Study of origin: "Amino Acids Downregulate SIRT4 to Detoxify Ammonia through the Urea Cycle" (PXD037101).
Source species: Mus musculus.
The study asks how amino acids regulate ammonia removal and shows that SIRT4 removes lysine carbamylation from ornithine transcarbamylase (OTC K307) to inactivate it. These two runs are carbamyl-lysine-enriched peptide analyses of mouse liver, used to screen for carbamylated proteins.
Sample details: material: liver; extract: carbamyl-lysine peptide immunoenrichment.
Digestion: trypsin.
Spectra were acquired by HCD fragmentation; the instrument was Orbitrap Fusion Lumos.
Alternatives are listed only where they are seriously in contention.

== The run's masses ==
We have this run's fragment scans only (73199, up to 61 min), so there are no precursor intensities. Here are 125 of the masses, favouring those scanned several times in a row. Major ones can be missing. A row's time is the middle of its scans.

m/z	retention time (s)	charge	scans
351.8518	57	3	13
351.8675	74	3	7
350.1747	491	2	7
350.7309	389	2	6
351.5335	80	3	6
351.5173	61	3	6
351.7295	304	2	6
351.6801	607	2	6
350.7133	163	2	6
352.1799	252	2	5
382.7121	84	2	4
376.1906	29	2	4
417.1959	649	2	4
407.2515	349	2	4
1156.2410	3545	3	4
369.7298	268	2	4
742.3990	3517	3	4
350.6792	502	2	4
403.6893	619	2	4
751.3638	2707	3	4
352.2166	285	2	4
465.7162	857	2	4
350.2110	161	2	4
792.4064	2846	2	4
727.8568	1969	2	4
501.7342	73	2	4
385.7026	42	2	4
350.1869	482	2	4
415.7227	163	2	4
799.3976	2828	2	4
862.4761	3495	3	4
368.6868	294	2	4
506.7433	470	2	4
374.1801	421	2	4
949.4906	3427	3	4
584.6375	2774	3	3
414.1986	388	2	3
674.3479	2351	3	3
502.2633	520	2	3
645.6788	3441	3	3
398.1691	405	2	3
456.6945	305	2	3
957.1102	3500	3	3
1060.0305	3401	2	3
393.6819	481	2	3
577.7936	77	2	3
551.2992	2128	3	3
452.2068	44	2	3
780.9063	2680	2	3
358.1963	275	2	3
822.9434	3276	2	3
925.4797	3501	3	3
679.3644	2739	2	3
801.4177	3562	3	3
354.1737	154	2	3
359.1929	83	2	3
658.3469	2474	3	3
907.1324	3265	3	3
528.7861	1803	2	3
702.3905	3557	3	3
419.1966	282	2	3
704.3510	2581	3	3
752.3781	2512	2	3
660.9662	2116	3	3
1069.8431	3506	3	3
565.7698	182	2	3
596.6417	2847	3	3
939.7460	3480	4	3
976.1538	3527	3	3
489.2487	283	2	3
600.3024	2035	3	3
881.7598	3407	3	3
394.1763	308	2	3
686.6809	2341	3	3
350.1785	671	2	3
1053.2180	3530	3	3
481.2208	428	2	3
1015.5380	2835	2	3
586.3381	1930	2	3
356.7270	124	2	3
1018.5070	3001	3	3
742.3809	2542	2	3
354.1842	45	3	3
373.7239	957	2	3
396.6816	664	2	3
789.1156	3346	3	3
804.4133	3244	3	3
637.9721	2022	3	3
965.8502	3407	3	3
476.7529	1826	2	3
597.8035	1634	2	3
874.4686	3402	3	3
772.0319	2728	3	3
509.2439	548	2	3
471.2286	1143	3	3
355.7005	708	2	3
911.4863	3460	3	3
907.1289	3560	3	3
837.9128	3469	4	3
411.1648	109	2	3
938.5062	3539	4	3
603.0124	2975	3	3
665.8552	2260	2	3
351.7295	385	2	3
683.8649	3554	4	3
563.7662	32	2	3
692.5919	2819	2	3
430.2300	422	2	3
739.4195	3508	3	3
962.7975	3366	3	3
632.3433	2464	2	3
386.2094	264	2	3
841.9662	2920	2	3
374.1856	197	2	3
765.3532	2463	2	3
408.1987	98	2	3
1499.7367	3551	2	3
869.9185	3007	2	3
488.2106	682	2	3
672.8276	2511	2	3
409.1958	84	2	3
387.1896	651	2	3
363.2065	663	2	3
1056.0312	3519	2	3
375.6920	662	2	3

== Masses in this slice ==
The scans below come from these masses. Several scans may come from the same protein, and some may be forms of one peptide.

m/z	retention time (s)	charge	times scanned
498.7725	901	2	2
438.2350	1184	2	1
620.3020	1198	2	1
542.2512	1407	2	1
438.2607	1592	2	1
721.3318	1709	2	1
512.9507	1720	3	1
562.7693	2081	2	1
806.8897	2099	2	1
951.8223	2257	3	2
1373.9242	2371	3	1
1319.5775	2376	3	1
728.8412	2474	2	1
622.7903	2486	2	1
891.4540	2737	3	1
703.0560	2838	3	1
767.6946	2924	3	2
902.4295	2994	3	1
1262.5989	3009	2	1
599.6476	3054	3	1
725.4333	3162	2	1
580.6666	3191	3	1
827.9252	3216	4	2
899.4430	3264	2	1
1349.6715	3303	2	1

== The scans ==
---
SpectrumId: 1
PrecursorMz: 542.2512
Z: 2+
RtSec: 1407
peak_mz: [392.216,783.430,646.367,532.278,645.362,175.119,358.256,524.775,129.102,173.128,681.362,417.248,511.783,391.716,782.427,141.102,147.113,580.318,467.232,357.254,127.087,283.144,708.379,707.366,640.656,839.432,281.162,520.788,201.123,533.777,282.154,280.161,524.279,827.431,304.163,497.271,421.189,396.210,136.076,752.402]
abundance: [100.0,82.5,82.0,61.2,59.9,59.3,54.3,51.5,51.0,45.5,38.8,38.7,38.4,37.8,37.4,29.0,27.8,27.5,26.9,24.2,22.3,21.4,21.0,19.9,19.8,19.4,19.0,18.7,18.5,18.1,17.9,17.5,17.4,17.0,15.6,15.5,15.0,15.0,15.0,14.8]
Plausible peptides:
1. EDSATLYER (confidence 0.99)
Source protein: Dimethylglycine dehydrogenase, mitochondrial (Dmgdh, Q9DBT9)
Explained peaks: 136.076 [Imm-Y], 175.119 [y(1)], 304.163 [y(2)], 467.232 [y(3)], 580.318 [y(4)], 681.362 [y(5)], 752.402 [y(6)], 839.432 [y(7)]

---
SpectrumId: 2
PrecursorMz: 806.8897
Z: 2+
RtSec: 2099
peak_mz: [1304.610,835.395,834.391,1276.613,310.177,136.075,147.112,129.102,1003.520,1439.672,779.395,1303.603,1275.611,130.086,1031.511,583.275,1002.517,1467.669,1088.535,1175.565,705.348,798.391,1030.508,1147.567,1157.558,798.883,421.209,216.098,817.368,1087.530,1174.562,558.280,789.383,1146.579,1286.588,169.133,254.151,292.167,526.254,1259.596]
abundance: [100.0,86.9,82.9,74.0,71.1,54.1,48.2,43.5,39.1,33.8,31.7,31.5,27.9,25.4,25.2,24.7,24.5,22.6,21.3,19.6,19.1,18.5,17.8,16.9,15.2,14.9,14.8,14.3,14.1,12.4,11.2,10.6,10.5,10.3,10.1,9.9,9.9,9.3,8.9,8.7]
Plausible peptides:
1. RTNWFEPVGSEYK (confidence 0.99)
Source protein: Dimethylglycine dehydrogenase, mitochondrial (Dmgdh, Q9DBT9)
Explained peaks: 129.102 [y(1)-H2O], 130.086 [y(1)-NH3], 136.075 [Imm-Y], 147.112 [y(1)], 216.098 [int(TN)], 254.151 [int(PVG)], 292.167 [y(2)-H2O], 310.177 [y(2)], 421.209 [y(3)-H2O], 526.254 [y(4)], 558.280 [b(4)], 583.275 [y(5)], 705.348 [b(5)], 779.395 [y(7)], 798.391 [precursor-NH3 2+], 817.368 [b(6)-NH3], 834.391 [b(6)], 835.395 [b(6) isotope], 1002.517 [a(8)], 1030.508 [b(8)], 1087.530 [b(9)], 1157.558 [b(10)-NH3], 1174.562 [b(10)], 1275.611 [a(11)], 1286.588 [b(11)-NH3], 1303.603 [b(11)], 1439.672 [y(12)-NH3]

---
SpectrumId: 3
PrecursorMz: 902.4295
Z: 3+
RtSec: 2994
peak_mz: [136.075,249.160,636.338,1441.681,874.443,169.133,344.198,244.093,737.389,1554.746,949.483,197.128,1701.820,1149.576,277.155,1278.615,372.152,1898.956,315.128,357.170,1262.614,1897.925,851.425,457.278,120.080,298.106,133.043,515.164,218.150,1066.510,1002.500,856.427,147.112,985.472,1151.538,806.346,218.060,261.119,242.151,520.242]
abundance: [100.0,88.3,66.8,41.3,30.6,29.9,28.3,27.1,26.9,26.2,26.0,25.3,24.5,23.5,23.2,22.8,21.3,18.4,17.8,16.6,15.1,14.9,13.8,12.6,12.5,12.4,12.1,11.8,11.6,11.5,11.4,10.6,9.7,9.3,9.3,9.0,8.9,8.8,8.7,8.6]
Plausible peptides:
1. YLQDAGC[Carbamidomethyl]PVFLYEFQHTPSSFAK (confidence 0.99)
Source protein: Carboxylesterase 3A (Ces3a, Q63880)
Explained peaks: 120.080 [Imm-F], 133.043 [Imm-C(cam)], 136.075 [Imm-Y], 147.112 [y(1)], 169.133 [int(PV-CO)], 197.128 [int(PV)], 218.060 [int(GC[Carbamidomethyl])], 218.150 [y(2)], 242.151 [int(LQ)], 244.093 [int(QD)], 249.160 [a(2)], 277.155 [b(2)], 315.128 [int(QDA)], 344.198 [int(PVF)], 372.152 [int(QDAG)], 520.242 [b(4)], 636.338 [y(6)], 737.389 [y(7)], 851.425 [y(14) 2+], 856.427 [y(8)-H2O], 874.443 [y(8)], 949.483 [y(16) 2+], 985.472 [y(9)-NH3], 1002.500 [y(9)], 1149.576 [y(10)], 1151.538 [b(10)], 1262.614 [y(22)-H2O 2+], 1278.615 [y(11)], 1441.681 [y(12)], 1554.746 [y(13)], 1701.820 [y(14)], 1897.925 [y(16)]

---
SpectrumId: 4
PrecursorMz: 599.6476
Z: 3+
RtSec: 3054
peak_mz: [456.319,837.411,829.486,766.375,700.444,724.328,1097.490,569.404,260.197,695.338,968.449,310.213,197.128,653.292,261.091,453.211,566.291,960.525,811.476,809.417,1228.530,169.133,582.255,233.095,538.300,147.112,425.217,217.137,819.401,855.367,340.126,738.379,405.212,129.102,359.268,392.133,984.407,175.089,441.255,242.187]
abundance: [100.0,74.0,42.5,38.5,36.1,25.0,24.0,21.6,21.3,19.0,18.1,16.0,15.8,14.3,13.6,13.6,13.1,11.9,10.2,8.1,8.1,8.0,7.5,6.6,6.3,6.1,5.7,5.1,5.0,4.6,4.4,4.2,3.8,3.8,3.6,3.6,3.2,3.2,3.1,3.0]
Plausible peptides:
1. ISDHLEAAMEMIPVLK (confidence 0.99)
Source protein: Dimethylglycine dehydrogenase, mitochondrial (Dmgdh, Q9DBT9)
Explained peaks: 129.102 [y(1)-H2O], 147.112 [y(1)], 169.133 [int(PV-CO)], 197.128 [int(PV)], 233.095 [int(ME-CO)], 242.187 [y(2)-H2O], 260.197 [y(2)], 261.091 [int(ME)], 310.213 [int(IPV)], 340.126 [int(SDH)], 359.268 [y(3)], 392.133 [int(MEM)], 425.217 [a(4)], 441.255 [int(MIPV)], 453.211 [b(4)], 456.319 [y(4)], 538.300 [a(5)], 566.291 [b(5)], 569.404 [y(5)], 695.338 [b(6)], 700.444 [y(6)], 738.379 [a(7)], 766.375 [b(7)], 809.417 [a(8)], 811.476 [y(7)-H2O], 819.401 [b(8)-H2O], 829.486 [y(7)], 837.411 [b(8)], 960.525 [y(8)], 968.449 [b(9)], 1097.490 [b(10)], 1228.530 [b(11)]

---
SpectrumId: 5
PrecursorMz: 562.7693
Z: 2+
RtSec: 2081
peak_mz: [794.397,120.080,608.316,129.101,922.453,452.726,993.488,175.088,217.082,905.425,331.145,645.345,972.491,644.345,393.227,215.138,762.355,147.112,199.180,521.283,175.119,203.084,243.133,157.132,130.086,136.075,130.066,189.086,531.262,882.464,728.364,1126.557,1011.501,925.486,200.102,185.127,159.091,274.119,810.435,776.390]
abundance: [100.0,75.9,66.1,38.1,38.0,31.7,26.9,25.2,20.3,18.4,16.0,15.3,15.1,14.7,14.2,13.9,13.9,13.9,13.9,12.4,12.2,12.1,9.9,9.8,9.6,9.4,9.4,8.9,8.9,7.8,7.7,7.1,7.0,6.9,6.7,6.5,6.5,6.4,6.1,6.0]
Plausible peptides:
1. MAQWSQFAR (confidence 0.99)
Source protein: Carboxylesterase 3A (Ces3a, Q63880) (or a close relative)
Explained peaks: 120.080 [Imm-F], 159.091 [Imm-W], 175.088 [a(2)], 175.119 [y(1)], 200.102 [int(AQ)], 203.084 [b(2)], 274.119 [int(WS)], 331.145 [b(3)], 393.227 [y(3)], 452.726 [y(7)-H2O 2+], 521.283 [y(4)], 608.316 [y(5)], 776.390 [y(6)-H2O], 794.397 [y(6)], 905.425 [y(7)-NH3], 922.453 [y(7)], 993.488 [y(8)]

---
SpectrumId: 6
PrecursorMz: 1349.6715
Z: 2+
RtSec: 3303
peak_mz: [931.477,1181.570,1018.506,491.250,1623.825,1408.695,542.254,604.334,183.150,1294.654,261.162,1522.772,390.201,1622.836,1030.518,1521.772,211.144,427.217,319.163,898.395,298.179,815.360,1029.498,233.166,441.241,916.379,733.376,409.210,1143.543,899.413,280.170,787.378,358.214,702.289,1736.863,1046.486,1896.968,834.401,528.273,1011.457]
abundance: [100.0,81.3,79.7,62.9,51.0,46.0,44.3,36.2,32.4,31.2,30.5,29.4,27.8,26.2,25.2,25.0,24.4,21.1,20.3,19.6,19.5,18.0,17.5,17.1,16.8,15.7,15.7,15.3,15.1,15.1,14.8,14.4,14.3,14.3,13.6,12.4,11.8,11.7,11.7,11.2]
Plausible peptides:
1. IFPISEDC[Carbamidomethyl]LTLNIYSPTEITAGDK with an M+1 precursor (confidence 0.99)
Source protein: Carboxylesterase 3A (Ces3a, Q63880) (or a close relative)
Explained peaks: 183.150 [int(PI-CO)], 211.144 [int(PI)], 233.166 [a(2)], 261.162 [b(2)], 298.179 [int(PIS)], 319.163 [y(3)], 358.214 [b(3)], 390.201 [y(4)], 491.250 [y(5)], 604.334 [y(6)], 733.376 [y(7)], 931.477 [y(9)], 1018.506 [y(10)], 1181.570 [y(11)], 1294.654 [y(12)], 1408.695 [y(13)], 1521.772 [y(14)], 1522.772 [y(14) isotope], 1622.836 [y(15)], 1623.825 [y(15) isotope]

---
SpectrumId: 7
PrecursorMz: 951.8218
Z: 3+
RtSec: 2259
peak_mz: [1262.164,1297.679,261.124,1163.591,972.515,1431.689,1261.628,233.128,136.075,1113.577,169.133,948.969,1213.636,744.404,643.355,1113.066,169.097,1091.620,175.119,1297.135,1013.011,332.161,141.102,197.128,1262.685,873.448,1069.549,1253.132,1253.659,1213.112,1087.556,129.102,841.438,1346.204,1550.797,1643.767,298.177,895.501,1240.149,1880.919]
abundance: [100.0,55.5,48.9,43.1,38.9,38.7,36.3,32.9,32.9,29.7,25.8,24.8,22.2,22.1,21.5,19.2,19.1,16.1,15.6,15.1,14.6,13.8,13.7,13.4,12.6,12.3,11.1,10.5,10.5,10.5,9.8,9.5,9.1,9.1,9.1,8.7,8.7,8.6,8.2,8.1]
Plausible peptides:
1. YPAPVTSLKPRPDGTWDVETPQGSVR (confidence 0.99)
Source protein: Dimethylglycine dehydrogenase, mitochondrial (Dmgdh, Q9DBT9)
Explained peaks: 136.075 [Imm-Y], 141.102 [int(PA-CO)], 169.097 [int(PA)], 169.133 [int(PV-CO)], 175.119 [y(1)], 197.128 [int(PV)], 233.128 [a(2)], 261.124 [b(2)], 298.177 [int(PVT)], 332.161 [b(3)], 643.355 [y(6)], 744.404 [y(7)], 841.438 [y(23) 3+], 873.448 [y(8)], 948.969 [y(17) 2+], 972.515 [y(9)], 1013.011 [y(18) 2+], 1069.549 [y(19) 2+], 1087.556 [y(10)], 1113.066 [y(20) 2+], 1163.591 [y(21) 2+], 1213.112 [y(22) 2+], 1253.132 [y(23)-NH3 2+], 1431.689 [y(13)], 1643.767 [y(15)]

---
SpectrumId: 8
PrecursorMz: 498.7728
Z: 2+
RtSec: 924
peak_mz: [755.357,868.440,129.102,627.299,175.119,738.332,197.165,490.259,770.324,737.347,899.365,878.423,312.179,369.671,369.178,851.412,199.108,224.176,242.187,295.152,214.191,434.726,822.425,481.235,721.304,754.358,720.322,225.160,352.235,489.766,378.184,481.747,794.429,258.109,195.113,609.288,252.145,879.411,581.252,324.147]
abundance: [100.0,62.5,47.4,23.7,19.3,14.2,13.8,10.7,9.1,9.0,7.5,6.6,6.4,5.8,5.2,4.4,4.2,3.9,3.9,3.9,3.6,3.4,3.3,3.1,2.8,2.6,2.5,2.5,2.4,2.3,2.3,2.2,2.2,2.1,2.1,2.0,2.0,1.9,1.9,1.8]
Plausible peptides:
1. KIQEWHR (confidence 0.99)
Source protein: Carboxylesterase 3A (Ces3a, Q63880) (or a close relative)
Explained peaks: 175.119 [y(1)], 214.191 [a(2)], 224.176 [b(2)-H2O], 225.160 [b(2)-NH3], 242.187 [b(2)], 258.109 [int(QE)], 295.152 [y(2)-NH3], 312.179 [y(2)], 324.147 [int(WH)], 352.235 [b(3)-H2O], 369.178 [y(5)-H2O 2+], 369.671 [y(5)-NH3 2+], 378.184 [y(5) 2+], 434.726 [y(6) 2+], 481.235 [y(3)-NH3], 489.766 [precursor-H2O 2+], 490.259 [precursor-NH3 2+], 609.288 [y(4)-H2O], 627.299 [y(4)], 737.347 [y(5)-H2O], 738.332 [y(5)-NH3], 755.357 [y(5)], 794.429 [a(6)], 822.425 [b(6)], 851.412 [y(6)-NH3], 868.440 [y(6)]

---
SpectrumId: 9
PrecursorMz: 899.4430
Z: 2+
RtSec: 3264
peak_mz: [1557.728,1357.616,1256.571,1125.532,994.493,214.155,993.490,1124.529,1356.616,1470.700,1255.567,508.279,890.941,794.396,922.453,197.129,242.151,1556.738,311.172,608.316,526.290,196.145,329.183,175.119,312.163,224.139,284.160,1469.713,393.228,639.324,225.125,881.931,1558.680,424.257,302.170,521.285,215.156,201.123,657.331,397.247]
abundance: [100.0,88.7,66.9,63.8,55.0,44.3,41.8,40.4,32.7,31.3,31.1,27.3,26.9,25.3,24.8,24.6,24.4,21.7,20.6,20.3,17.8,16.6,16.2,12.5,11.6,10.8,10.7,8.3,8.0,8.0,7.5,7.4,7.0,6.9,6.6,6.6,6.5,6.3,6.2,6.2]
Against scan 5, this peptide measures about 673.35 Da heavier. Recurring here: that scan's y(1), y(3), y(4), y(5), y(6), y(7) and y(8).
Plausible peptides:
1. QLSLTMMAQWSQFAR (confidence 0.99)
Source protein: Carboxylesterase 3A (Ces3a, Q63880) (or a close relative)
Explained peaks: 175.119 [y(1)], 201.123 [int(LS)], 214.155 [a(2)], 224.139 [b(2)-H2O], 225.125 [b(2)-NH3], 242.151 [b(2)], 284.160 [int(SLT-H2O)], 302.170 [int(SLT)], 311.172 [b(3)-H2O], 329.183 [b(3)], 393.228 [y(3)], 424.257 [b(4)-H2O], 521.285 [y(4)], 526.290 [b(5)-NH3], 608.316 [y(5)], 657.331 [b(6)-NH3], 794.396 [y(6)], 890.941 [precursor-NH3 2+], 922.453 [y(7)], 993.490 [y(8)], 1124.529 [y(9)], 1255.567 [y(10)], 1356.616 [y(11)], 1469.713 [y(12)], 1556.738 [y(13)]

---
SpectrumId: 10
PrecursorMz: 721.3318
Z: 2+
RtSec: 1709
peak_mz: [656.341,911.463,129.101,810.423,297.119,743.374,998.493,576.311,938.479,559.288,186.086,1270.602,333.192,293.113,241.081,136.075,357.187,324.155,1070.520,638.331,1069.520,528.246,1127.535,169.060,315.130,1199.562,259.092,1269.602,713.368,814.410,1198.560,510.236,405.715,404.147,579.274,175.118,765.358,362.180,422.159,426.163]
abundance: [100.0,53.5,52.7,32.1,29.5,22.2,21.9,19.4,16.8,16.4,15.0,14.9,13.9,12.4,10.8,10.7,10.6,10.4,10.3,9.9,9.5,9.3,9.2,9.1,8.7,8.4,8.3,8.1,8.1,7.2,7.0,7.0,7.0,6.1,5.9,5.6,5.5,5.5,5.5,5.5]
Plausible peptides:
1. EGQESPASPPEWK (confidence 0.99)
Source protein: Dimethylglycine dehydrogenase, mitochondrial (Dmgdh, Q9DBT9)
Explained peaks: 129.101 [y(1)-H2O], 169.060 [b(2)-H2O], 186.086 [int(GQ)], 297.119 [b(3)-H2O], 315.130 [b(3)], 324.155 [int(PPE)], 333.192 [y(2)], 426.163 [b(4)-H2O], 510.236 [int(PPEW)], 559.288 [y(4)], 579.274 [int(PASPPE)], 638.331 [y(5)-H2O], 656.341 [y(5)], 743.374 [y(6)], 814.410 [y(7)], 911.463 [y(8)], 998.493 [y(9)], 1127.535 [y(10)]
Probable co-eluting peptide: IKEEYEVAEMGAPHGSASVR, 3+, precursor 720.69. Ions: 175.118 [y(1)], 576.311 [y(6)], 713.368 [y(7)], 810.423 [y(8)], 938.479 [y(10)], 1069.520 [y(11)], 1198.560 [y(12)], 1269.602 [y(13)]

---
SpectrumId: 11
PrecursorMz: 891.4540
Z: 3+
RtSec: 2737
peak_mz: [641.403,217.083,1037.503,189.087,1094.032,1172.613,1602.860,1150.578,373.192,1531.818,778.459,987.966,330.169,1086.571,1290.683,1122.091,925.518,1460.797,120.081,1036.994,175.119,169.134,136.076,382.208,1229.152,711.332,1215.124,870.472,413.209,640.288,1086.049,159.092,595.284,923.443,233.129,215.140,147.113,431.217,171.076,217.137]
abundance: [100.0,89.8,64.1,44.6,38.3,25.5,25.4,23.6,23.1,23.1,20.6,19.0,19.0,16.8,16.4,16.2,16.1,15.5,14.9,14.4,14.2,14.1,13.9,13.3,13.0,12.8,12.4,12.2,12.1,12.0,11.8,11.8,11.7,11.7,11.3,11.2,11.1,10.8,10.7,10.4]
Plausible peptides:
1. SELTAGSTWHAAGLTTYFHPGINLK (confidence 0.99)
Source protein: Dimethylglycine dehydrogenase, mitochondrial (Dmgdh, Q9DBT9)
Explained peaks: 120.081 [Imm-F], 136.076 [Imm-Y], 147.113 [y(1)], 159.092 [Imm-W], 189.087 [a(2)], 215.140 [int(LT)], 217.083 [b(2)], 330.169 [b(3)], 382.208 [int(PGIN)], 413.209 [b(4)-H2O], 431.217 [b(4)], 641.403 [y(6)], 778.459 [y(7)], 870.472 [y(16) 2+], 925.518 [y(8)], 1086.049 [y(20) 2+], 1172.613 [y(10)-NH3], 1290.683 [y(11)], 1460.797 [y(13)], 1531.818 [y(14)], 1602.860 [y(15)]

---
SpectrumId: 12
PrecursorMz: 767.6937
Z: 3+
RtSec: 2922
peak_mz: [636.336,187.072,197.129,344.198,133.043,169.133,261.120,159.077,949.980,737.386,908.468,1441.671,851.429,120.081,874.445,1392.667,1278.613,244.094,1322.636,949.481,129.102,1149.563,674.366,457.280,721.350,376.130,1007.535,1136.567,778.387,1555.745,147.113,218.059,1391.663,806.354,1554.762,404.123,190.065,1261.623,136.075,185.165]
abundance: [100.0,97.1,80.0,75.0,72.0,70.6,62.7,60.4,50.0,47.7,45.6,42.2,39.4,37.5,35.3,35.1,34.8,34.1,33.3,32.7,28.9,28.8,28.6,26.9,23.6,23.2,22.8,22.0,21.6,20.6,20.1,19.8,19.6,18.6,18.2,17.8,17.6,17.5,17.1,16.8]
Relative to scan 3, this peptide measures about 404.21 Da lighter. Shared peaks include scan 3's y(7), y(8), y(10), y(11), y(12), y(13), y(14) 2+ and y(16) 2+.
Plausible peptides:
1. DAGC[Carbamidomethyl]PVFLYEFQHTPSSFAK (confidence 0.99)
Source protein: Carboxylesterase 3A (Ces3a, Q63880) (or a close relative)
Explained peaks: 120.081 [Imm-F], 129.102 [y(1)-H2O], 133.043 [Imm-C(cam)], 136.075 [Imm-Y], 147.113 [y(1)], 159.077 [a(2)], 169.133 [int(PV-CO)], 187.072 [b(2)], 190.065 [int(GC[Carbamidomethyl]-CO)], 197.129 [int(PV)], 218.059 [int(GC[Carbamidomethyl])], 244.094 [b(3)], 344.198 [int(PVF)], 376.130 [a(4)], 404.123 [b(4)], 457.280 [int(PVFL)], 636.336 [y(6)], 721.350 [y(12) 2+], 737.386 [y(7)], 851.429 [y(14) 2+], 874.445 [y(8)], 949.481 [y(16) 2+], 949.980 [y(16) 2+ isotope], 1149.563 [y(10)], 1278.613 [y(11)], 1441.671 [y(12)], 1554.762 [y(13)]

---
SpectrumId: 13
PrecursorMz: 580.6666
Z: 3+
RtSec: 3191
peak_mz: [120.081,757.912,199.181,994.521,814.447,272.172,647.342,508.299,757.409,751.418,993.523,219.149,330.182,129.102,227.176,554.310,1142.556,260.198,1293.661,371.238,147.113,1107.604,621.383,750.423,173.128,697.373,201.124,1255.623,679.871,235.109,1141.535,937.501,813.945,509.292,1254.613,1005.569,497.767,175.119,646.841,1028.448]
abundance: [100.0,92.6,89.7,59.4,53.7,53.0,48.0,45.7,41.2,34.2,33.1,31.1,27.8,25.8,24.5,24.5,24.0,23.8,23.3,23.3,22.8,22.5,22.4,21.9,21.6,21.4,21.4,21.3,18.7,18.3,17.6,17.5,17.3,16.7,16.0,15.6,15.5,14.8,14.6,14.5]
Plausible peptides:
1. LLGVTNHEFGWLLLK (confidence 0.85)
2. another sequence or form (confidence 0.15)
Source protein: Carboxylesterase 3A (Ces3a, Q63880) (or a close relative)
Explained peaks: 120.081 [Imm-F], 129.102 [y(1)-H2O], 147.113 [y(1)], 199.181 [a(2)], 227.176 [b(2)], 260.198 [y(2)], 757.409 [y(13) 2+], 813.945 [y(14) 2+], 993.523 [b(9)-H2O], 1005.569 [y(8)], 1254.613 [b(11)], 1255.623 [b(11) isotope]

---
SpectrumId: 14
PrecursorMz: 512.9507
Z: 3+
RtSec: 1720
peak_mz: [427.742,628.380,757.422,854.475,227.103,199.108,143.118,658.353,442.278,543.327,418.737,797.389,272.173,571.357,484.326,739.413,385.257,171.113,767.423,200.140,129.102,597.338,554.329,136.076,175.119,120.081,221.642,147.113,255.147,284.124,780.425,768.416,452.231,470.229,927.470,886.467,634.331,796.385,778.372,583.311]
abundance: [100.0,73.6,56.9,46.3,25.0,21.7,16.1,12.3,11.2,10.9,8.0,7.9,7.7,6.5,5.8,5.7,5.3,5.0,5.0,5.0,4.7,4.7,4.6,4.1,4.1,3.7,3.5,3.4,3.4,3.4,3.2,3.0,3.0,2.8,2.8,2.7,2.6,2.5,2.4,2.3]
Plausible peptides:
1. PKVTQPEVDTPLGR (confidence 0.99)
Source protein: Carboxylesterase 3A (Ces3a, Q63880)
Explained peaks: 175.119 [y(1)], 221.642 [y(4) 2+], 442.278 [y(4)], 543.327 [y(5)], 554.329 [b(5)], 658.353 [y(6)], 739.413 [y(7)-H2O], 757.422 [y(7)], 780.425 [b(7)], 886.467 [y(8)]

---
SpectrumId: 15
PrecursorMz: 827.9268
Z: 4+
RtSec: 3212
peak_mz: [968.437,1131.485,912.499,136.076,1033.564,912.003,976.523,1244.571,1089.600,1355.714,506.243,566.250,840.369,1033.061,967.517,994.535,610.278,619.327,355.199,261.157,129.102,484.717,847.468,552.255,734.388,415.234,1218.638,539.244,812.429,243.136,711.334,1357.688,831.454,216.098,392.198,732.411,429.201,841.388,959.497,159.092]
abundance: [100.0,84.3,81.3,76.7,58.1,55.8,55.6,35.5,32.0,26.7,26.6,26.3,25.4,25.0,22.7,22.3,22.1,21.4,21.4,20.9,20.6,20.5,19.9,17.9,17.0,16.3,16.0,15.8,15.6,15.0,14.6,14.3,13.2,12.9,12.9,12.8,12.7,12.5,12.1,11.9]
Plausible peptides:
1. TNWHATEQYIIEPEKIHELFPLLNMNK (confidence 0.99)
Source protein: Dimethylglycine dehydrogenase, mitochondrial (Dmgdh, Q9DBT9)
Explained peaks: 129.102 [y(1)-H2O], 136.076 [Imm-Y], 159.092 [Imm-W], 216.098 [b(2)], 243.136 [int(IE)], 261.157 [y(2)], 355.199 [int(PEK)], 392.198 [y(3)], 415.234 [y(7) 2+], 484.717 [b(8) 2+], 506.243 [y(4)], 539.244 [b(4)], 566.250 [b(9) 2+], 610.278 [b(5)], 619.327 [y(5)], 711.334 [b(6)], 732.411 [y(6)], 734.388 [int(PEKIHE)], 812.429 [y(7)-NH3], 840.369 [b(7)], 912.003 [y(15) 2+], 912.499 [y(15) 2+ isotope], 959.497 [y(8)-NH3], 967.517 [y(16)-H2O 2+], 968.437 [b(8)], 976.523 [y(8)], 1033.061 [y(17) 2+], 1033.564 [y(17) 2+ isotope], 1089.600 [y(9)], 1131.485 [b(9)], 1218.638 [y(10)], 1244.571 [b(10)], 1355.714 [y(11)], 1357.688 [b(11)]

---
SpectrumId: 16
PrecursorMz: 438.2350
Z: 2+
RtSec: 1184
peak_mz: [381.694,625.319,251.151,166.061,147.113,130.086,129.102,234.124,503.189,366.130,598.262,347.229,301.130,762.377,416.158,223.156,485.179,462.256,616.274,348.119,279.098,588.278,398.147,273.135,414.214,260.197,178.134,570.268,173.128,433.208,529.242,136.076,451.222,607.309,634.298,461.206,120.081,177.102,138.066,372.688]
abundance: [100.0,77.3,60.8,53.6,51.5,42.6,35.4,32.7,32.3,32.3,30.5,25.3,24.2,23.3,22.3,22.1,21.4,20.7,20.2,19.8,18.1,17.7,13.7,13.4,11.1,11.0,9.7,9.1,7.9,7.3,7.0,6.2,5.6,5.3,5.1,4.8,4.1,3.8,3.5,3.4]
Plausible peptides:
1. IHYDSIK (confidence 0.99)
Source protein: Dimethylglycine dehydrogenase, mitochondrial (Dmgdh, Q9DBT9)
Explained peaks: 129.102 [y(1)-H2O], 130.086 [y(1)-NH3], 136.076 [Imm-Y], 147.113 [y(1)], 223.156 [a(2)], 251.151 [b(2)], 260.197 [y(2)], 273.135 [int(HY-CO)], 279.098 [int(YD)], 301.130 [int(HY)], 347.229 [y(3)], 348.119 [int(YDS-H2O)], 366.130 [int(YDS)], 372.688 [y(6)-H2O 2+], 381.694 [y(6) 2+], 414.214 [b(3)], 416.158 [int(HYD)], 462.256 [y(4)], 503.189 [int(HYDS)], 529.242 [b(4)], 588.278 [a(5)], 598.262 [b(5)-H2O], 607.309 [y(5)-H2O], 616.274 [b(5)], 625.319 [y(5)], 762.377 [y(6)]

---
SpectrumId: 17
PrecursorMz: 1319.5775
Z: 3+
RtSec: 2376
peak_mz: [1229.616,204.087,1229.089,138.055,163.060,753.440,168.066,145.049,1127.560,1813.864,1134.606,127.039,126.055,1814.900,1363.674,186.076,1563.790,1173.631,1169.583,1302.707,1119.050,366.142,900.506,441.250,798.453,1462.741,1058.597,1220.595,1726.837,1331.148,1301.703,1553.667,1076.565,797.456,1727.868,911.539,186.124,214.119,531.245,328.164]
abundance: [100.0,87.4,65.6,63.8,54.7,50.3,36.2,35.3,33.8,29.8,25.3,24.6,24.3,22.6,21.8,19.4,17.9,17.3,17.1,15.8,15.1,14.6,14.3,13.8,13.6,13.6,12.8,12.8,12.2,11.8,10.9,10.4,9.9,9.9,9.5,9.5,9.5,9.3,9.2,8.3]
Plausible peptides:
1. NVNISYTVNDSFFPQRPQK with an N-glycan of composition HexNAc2Hex8 (+1702.581 Da); the site is not settled (confidence 0.90)
Source protein: Carboxylesterase 3A (Ces3a, Q63880)
Explained peaks: 138.055 [HexNAc fragment oxonium], 168.066 [HexNAc-2H2O oxonium], 186.076 [HexNAc-H2O oxonium], 186.124 [a(2)], 204.087 [HexNAc oxonium], 214.119 [b(2)], 328.164 [b(3)], 366.142 [HexHexNAc oxonium], 441.250 [b(4)], 753.440 [y(6)], 900.506 [y(7)], 1127.560 [Y0 2+], 1134.606 [y(9)], 1229.089 [Y1 2+], 1363.674 [y(11)], 1462.741 [y(12)], 1563.790 [y(13)], 1726.837 [b(15)], 1813.864 [y(15)]

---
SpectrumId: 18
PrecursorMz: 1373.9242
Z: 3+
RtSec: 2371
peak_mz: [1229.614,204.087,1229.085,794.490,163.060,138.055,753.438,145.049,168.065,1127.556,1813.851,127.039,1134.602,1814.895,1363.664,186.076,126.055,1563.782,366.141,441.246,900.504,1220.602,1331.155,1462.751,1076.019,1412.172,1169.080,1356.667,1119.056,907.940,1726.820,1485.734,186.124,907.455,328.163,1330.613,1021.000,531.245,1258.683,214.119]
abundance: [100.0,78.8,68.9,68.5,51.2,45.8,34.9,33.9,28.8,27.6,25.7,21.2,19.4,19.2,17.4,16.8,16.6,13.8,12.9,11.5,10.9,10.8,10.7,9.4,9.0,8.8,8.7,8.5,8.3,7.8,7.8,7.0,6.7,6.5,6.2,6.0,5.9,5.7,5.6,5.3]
Plausible peptides: unidentified

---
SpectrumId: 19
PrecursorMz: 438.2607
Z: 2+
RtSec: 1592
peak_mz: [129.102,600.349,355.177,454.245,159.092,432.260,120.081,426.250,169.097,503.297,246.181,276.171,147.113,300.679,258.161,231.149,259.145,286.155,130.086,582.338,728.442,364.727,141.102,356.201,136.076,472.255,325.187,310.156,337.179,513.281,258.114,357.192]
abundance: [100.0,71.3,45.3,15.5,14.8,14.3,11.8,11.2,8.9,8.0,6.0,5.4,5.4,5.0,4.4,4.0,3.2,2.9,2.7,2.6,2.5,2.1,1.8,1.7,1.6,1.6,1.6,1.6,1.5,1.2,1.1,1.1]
Plausible peptides:
1. FKPAWVK (confidence 0.99)
Source protein: Carboxylesterase 3A (Ces3a, Q63880) (or a close relative)
Explained peaks: 120.081 [Imm-F], 129.102 [y(1)-H2O], 130.086 [y(1)-NH3], 141.102 [int(PA-CO)], 147.113 [y(1)], 159.092 [Imm-W], 169.097 [int(PA)], 246.181 [y(2)], 258.161 [b(2)-H2O], 259.145 [b(2)-NH3], 276.171 [b(2)], 286.155 [int(WV)], 300.679 [y(5) 2+], 355.177 [int(PAW)], 356.201 [b(3)-NH3], 357.192 [int(AWV)], 364.727 [y(6) 2+], 426.250 [b(4)-H2O], 432.260 [y(3)], 454.245 [int(PAWV)], 503.297 [y(4)], 600.349 [y(5)], 728.442 [y(6)]

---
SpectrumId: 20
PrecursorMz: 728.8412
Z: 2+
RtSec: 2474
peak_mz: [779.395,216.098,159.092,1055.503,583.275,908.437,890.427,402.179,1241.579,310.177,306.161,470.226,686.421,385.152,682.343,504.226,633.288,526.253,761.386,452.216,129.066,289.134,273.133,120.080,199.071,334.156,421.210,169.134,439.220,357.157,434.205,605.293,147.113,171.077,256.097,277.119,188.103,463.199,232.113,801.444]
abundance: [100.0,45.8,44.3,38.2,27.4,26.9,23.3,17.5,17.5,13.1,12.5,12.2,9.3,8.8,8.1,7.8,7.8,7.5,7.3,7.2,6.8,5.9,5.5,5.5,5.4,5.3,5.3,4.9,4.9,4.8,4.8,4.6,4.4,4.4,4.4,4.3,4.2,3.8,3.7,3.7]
Against scan 2, the neutral mass is about 156.10 Da lighter. Shared peaks include that scan's y(1), y(2), y(4), y(5) and y(7). Moved by the same mass: scan 2's b(4) to 402.179 (b(3) here).
Plausible peptides:
1. TNWFEPVGSEYK (confidence 0.99)
Source protein: Dimethylglycine dehydrogenase, mitochondrial (Dmgdh, Q9DBT9)
Explained peaks: 120.080 [Imm-F], 147.113 [y(1)], 159.092 [Imm-W], 188.103 [a(2)], 199.071 [b(2)-NH3], 216.098 [b(2)], 277.119 [int(FE)], 306.161 [int(WF-CO)], 310.177 [y(2)], 334.156 [int(WF)], 385.152 [b(3)-NH3], 402.179 [b(3)], 421.210 [y(3)-H2O], 439.220 [y(3)], 463.199 [int(WFE)], 470.226 [int(PVGSE)], 526.253 [y(4)], 583.275 [y(5)], 633.288 [int(PVGSEY)], 682.343 [y(6)], 761.386 [y(7)-H2O], 779.395 [y(7)], 890.427 [y(8)-H2O], 908.437 [y(8)], 1055.503 [y(9)], 1241.579 [y(10)]

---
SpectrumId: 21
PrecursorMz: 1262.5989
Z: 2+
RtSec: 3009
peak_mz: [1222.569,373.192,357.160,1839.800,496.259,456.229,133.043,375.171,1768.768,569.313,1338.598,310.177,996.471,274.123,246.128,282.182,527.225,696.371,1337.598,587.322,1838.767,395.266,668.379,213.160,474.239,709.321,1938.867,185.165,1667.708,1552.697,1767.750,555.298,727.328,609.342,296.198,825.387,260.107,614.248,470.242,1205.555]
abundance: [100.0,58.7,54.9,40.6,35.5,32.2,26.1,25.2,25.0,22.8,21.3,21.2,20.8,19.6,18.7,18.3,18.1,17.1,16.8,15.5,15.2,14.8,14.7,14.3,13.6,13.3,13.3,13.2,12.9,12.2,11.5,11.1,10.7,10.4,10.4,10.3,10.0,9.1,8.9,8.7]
Plausible peptides:
1. LVC[Carbamidomethyl]LTVATDDVDPEGNESIWYK (confidence 0.98)
Source protein: Dimethylglycine dehydrogenase, mitochondrial (Dmgdh, Q9DBT9)
Explained peaks: 133.043 [Imm-C(cam)], 185.165 [a(2)], 213.160 [b(2)], 246.128 [int(C[Carbamidomethyl]L-CO)], 260.107 [int(VC[Carbamidomethyl])], 274.123 [int(C[Carbamidomethyl]L)], 310.177 [y(2)], 357.160 [int(C[Carbamidomethyl]LT-H2O)], 373.192 [b(3)], 375.171 [int(C[Carbamidomethyl]LT)], 474.239 [int(VC[Carbamidomethyl]LT)], 496.259 [y(3)], 569.313 [b(5)-H2O], 587.322 [b(5)], 609.342 [y(4)], 668.379 [b(6)-H2O], 696.371 [y(5)], 996.471 [y(8)], 1205.555 [y(10)-NH3], 1222.569 [y(10)], 1337.598 [y(11)], 1338.598 [y(11) isotope], 1767.750 [y(15)]

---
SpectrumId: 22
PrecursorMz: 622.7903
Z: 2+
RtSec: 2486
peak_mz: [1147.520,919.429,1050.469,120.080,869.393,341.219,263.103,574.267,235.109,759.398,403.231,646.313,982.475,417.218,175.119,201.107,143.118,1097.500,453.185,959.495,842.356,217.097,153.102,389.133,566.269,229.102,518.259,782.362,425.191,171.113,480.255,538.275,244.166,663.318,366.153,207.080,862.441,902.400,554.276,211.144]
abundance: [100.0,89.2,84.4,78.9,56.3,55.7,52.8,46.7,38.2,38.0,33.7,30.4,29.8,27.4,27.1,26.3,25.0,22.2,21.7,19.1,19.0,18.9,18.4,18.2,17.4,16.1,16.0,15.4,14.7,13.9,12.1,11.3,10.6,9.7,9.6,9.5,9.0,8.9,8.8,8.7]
Plausible peptides:
1. PPMC[Carbamidomethyl]LQDVER (confidence 0.99)
Source protein: Carboxylesterase 3A (Ces3a, Q63880)
Explained peaks: 175.119 [y(1)], 201.107 [int(PM-CO)], 229.102 [int(PM)], 389.133 [int(PMC[Carbamidomethyl])], 403.231 [y(3)], 518.259 [y(4)], 574.267 [y(9) 2+], 646.313 [y(5)], 759.398 [y(6)], 842.356 [b(7)], 902.400 [y(7)-NH3], 919.429 [y(7)], 1050.469 [y(8)], 1147.520 [y(9)]

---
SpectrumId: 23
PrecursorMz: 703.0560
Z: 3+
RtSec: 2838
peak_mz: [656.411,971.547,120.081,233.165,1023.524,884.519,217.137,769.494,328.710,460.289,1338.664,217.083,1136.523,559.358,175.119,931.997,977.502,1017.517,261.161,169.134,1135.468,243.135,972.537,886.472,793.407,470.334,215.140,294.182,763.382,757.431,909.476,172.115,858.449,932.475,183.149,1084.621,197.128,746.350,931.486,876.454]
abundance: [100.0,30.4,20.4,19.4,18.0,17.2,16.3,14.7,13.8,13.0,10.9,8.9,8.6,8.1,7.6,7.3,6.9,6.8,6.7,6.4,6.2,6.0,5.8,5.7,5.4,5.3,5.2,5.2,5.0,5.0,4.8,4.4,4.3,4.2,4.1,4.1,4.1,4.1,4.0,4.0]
Plausible peptides:
1. FLQTK[Carbamidomethyl]SFNISDIPVTAIR (confidence 0.70)
2. another sequence or form (confidence 0.30)
Source protein: Dimethylglycine dehydrogenase, mitochondrial (Dmgdh, Q9DBT9), if the peptide is right
Explained peaks: 120.081 [Imm-F], 169.134 [int(PV-CO)], 175.119 [y(1)], 197.128 [int(PV)], 233.165 [a(2)], 261.161 [b(2)], 328.710 [y(6) 2+], 460.289 [y(4)], 559.358 [y(5)], 656.411 [y(6)], 769.494 [y(7)], 884.519 [y(8)], 909.476 [b(7)], 971.547 [y(9)], 1023.524 [b(8)], 1084.621 [y(10)], 1338.664 [b(11)]

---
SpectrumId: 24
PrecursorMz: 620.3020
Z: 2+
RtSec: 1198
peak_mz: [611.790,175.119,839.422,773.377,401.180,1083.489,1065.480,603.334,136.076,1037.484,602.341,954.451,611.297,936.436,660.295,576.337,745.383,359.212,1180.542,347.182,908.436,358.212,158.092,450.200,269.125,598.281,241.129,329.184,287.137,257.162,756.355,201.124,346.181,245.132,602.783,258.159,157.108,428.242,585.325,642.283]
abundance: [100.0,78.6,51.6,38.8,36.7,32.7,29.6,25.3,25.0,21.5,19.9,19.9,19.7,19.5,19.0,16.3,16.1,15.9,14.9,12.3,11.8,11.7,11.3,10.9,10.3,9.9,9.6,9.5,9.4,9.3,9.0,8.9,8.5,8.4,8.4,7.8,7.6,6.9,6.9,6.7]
Plausible peptides:
1. REDSATLYER (confidence 0.99)
Source protein: Dimethylglycine dehydrogenase, mitochondrial (Dmgdh, Q9DBT9)
Explained peaks: 136.076 [Imm-Y], 157.108 [y(1)-H2O], 158.092 [y(1)-NH3], 175.119 [y(1)], 258.159 [a(2)], 269.125 [b(2)-NH3], 287.137 [y(2)-NH3], 401.180 [b(3)], 450.200 [y(3)-NH3], 611.297 [precursor-H2O 2+], 611.790 [precursor-NH3 2+], 642.283 [b(6)-H2O], 660.295 [b(6)], 745.383 [a(7)], 756.355 [b(7)-NH3], 773.377 [b(7)], 839.422 [y(7)], 936.436 [b(8)], 954.451 [y(8)], 1037.484 [a(9)], 1065.480 [b(9)], 1083.489 [y(9)]

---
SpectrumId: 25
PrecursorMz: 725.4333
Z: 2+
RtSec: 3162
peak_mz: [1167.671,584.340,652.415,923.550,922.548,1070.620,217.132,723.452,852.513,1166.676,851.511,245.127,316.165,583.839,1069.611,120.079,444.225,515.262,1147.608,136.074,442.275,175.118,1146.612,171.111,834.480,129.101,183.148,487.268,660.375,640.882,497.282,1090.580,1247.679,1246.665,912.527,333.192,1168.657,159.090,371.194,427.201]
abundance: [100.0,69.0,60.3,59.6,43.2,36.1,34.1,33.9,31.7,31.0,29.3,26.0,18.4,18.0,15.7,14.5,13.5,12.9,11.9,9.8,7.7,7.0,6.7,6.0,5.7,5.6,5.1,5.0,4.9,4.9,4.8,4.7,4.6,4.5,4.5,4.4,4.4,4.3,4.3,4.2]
Plausible peptides:
1. LGIPFAQAPLGPLR (confidence 0.99)
Source protein: Carboxylesterase 3A (Ces3a, Q63880)
Explained peaks: 120.079 [Imm-F], 171.111 [b(2)], 175.118 [y(1)], 316.165 [int(PFA)], 442.275 [y(4)], 444.225 [int(PFAQ)], 515.262 [int(PFAQA)], 583.839 [y(11) 2+], 652.415 [y(6)], 660.375 [y(13)-NH3 2+], 723.452 [y(7)], 834.480 [y(8)-NH3], 851.511 [y(8)], 852.513 [y(8) isotope], 922.548 [y(9)], 1069.611 [y(10)], 1166.676 [y(11)]

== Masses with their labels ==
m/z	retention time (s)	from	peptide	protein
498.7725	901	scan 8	KIQEWHR	Ces3a (or a close relative)
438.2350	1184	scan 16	IHYDSIK	Dmgdh
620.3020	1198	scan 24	REDSATLYER	Dmgdh
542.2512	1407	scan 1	EDSATLYER	Dmgdh
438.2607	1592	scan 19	FKPAWVK	Ces3a (or a close relative)
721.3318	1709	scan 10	EGQESPASPPEWK	Dmgdh
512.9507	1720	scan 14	PKVTQPEVDTPLGR	Ces3a
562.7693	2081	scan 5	MAQWSQFAR	Ces3a (or a close relative)
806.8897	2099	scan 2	RTNWFEPVGSEYK	Dmgdh
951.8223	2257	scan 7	YPAPVTSLKPRPDGTWDVETPQGSVR	Dmgdh
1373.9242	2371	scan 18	unassigned	-
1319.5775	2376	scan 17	NVNISYTVNDSFFPQRPQK plus an N-glycan of composition HexNAc2Hex8 (+1702.581 Da), site not determined	Ces3a
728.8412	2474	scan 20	TNWFEPVGSEYK	Dmgdh
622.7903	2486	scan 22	PPMC[Carbamidomethyl]LQDVER	Ces3a
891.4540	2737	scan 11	SELTAGSTWHAAGLTTYFHPGINLK	Dmgdh
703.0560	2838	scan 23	FLQTK[Carbamidomethyl]SFNISDIPVTAIR (uncertain)	Dmgdh, if the peptide is right
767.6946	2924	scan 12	DAGC[Carbamidomethyl]PVFLYEFQHTPSSFAK	Ces3a (or a close relative)
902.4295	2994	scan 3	YLQDAGC[Carbamidomethyl]PVFLYEFQHTPSSFAK	Ces3a
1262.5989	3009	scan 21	LVC[Carbamidomethyl]LTVATDDVDPEGNESIWYK	Dmgdh
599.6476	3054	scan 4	ISDHLEAAMEMIPVLK	Dmgdh
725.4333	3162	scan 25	LGIPFAQAPLGPLR	Ces3a
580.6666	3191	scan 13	LLGVTNHEFGWLLLK	Ces3a (or a close relative)
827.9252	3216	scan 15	TNWHATEQYIIEPEKIHELFPLLNMNK	Dmgdh
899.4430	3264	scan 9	QLSLTMMAQWSQFAR	Ces3a (or a close relative)
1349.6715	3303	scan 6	IFPISEDC[Carbamidomethyl]LTLNIYSPTEITAGDK with an M+1 precursor	Ces3a (or a close relative)

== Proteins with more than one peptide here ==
- Scans 1, 2, 4, 7, 10, 11, 15, 16, 20, 21 and 24: 11 peptides of Dimethylglycine dehydrogenase, mitochondrial (Dmgdh, Q9DBT9). These scans cover residues 28-40, 75-99, 101-107, 147-173, 208-233, 338-353, 504-516, 681-690 and 765-786 of its 869 residues. Scan 23 may belong here too.
- Scans 3, 5, 6, 8, 9, 12, 13, 14, 17, 19, 22 and 25: 12 peptides of Carboxylesterase 3A (Ces3a, Q63880). These scans cover residues 32-45, 64-77, 97-106, 120-143, 309-327, 340-354, 428-457, 491-505 and 554-560 of its 571 residues. 7 of the peptides could also come from a close relative.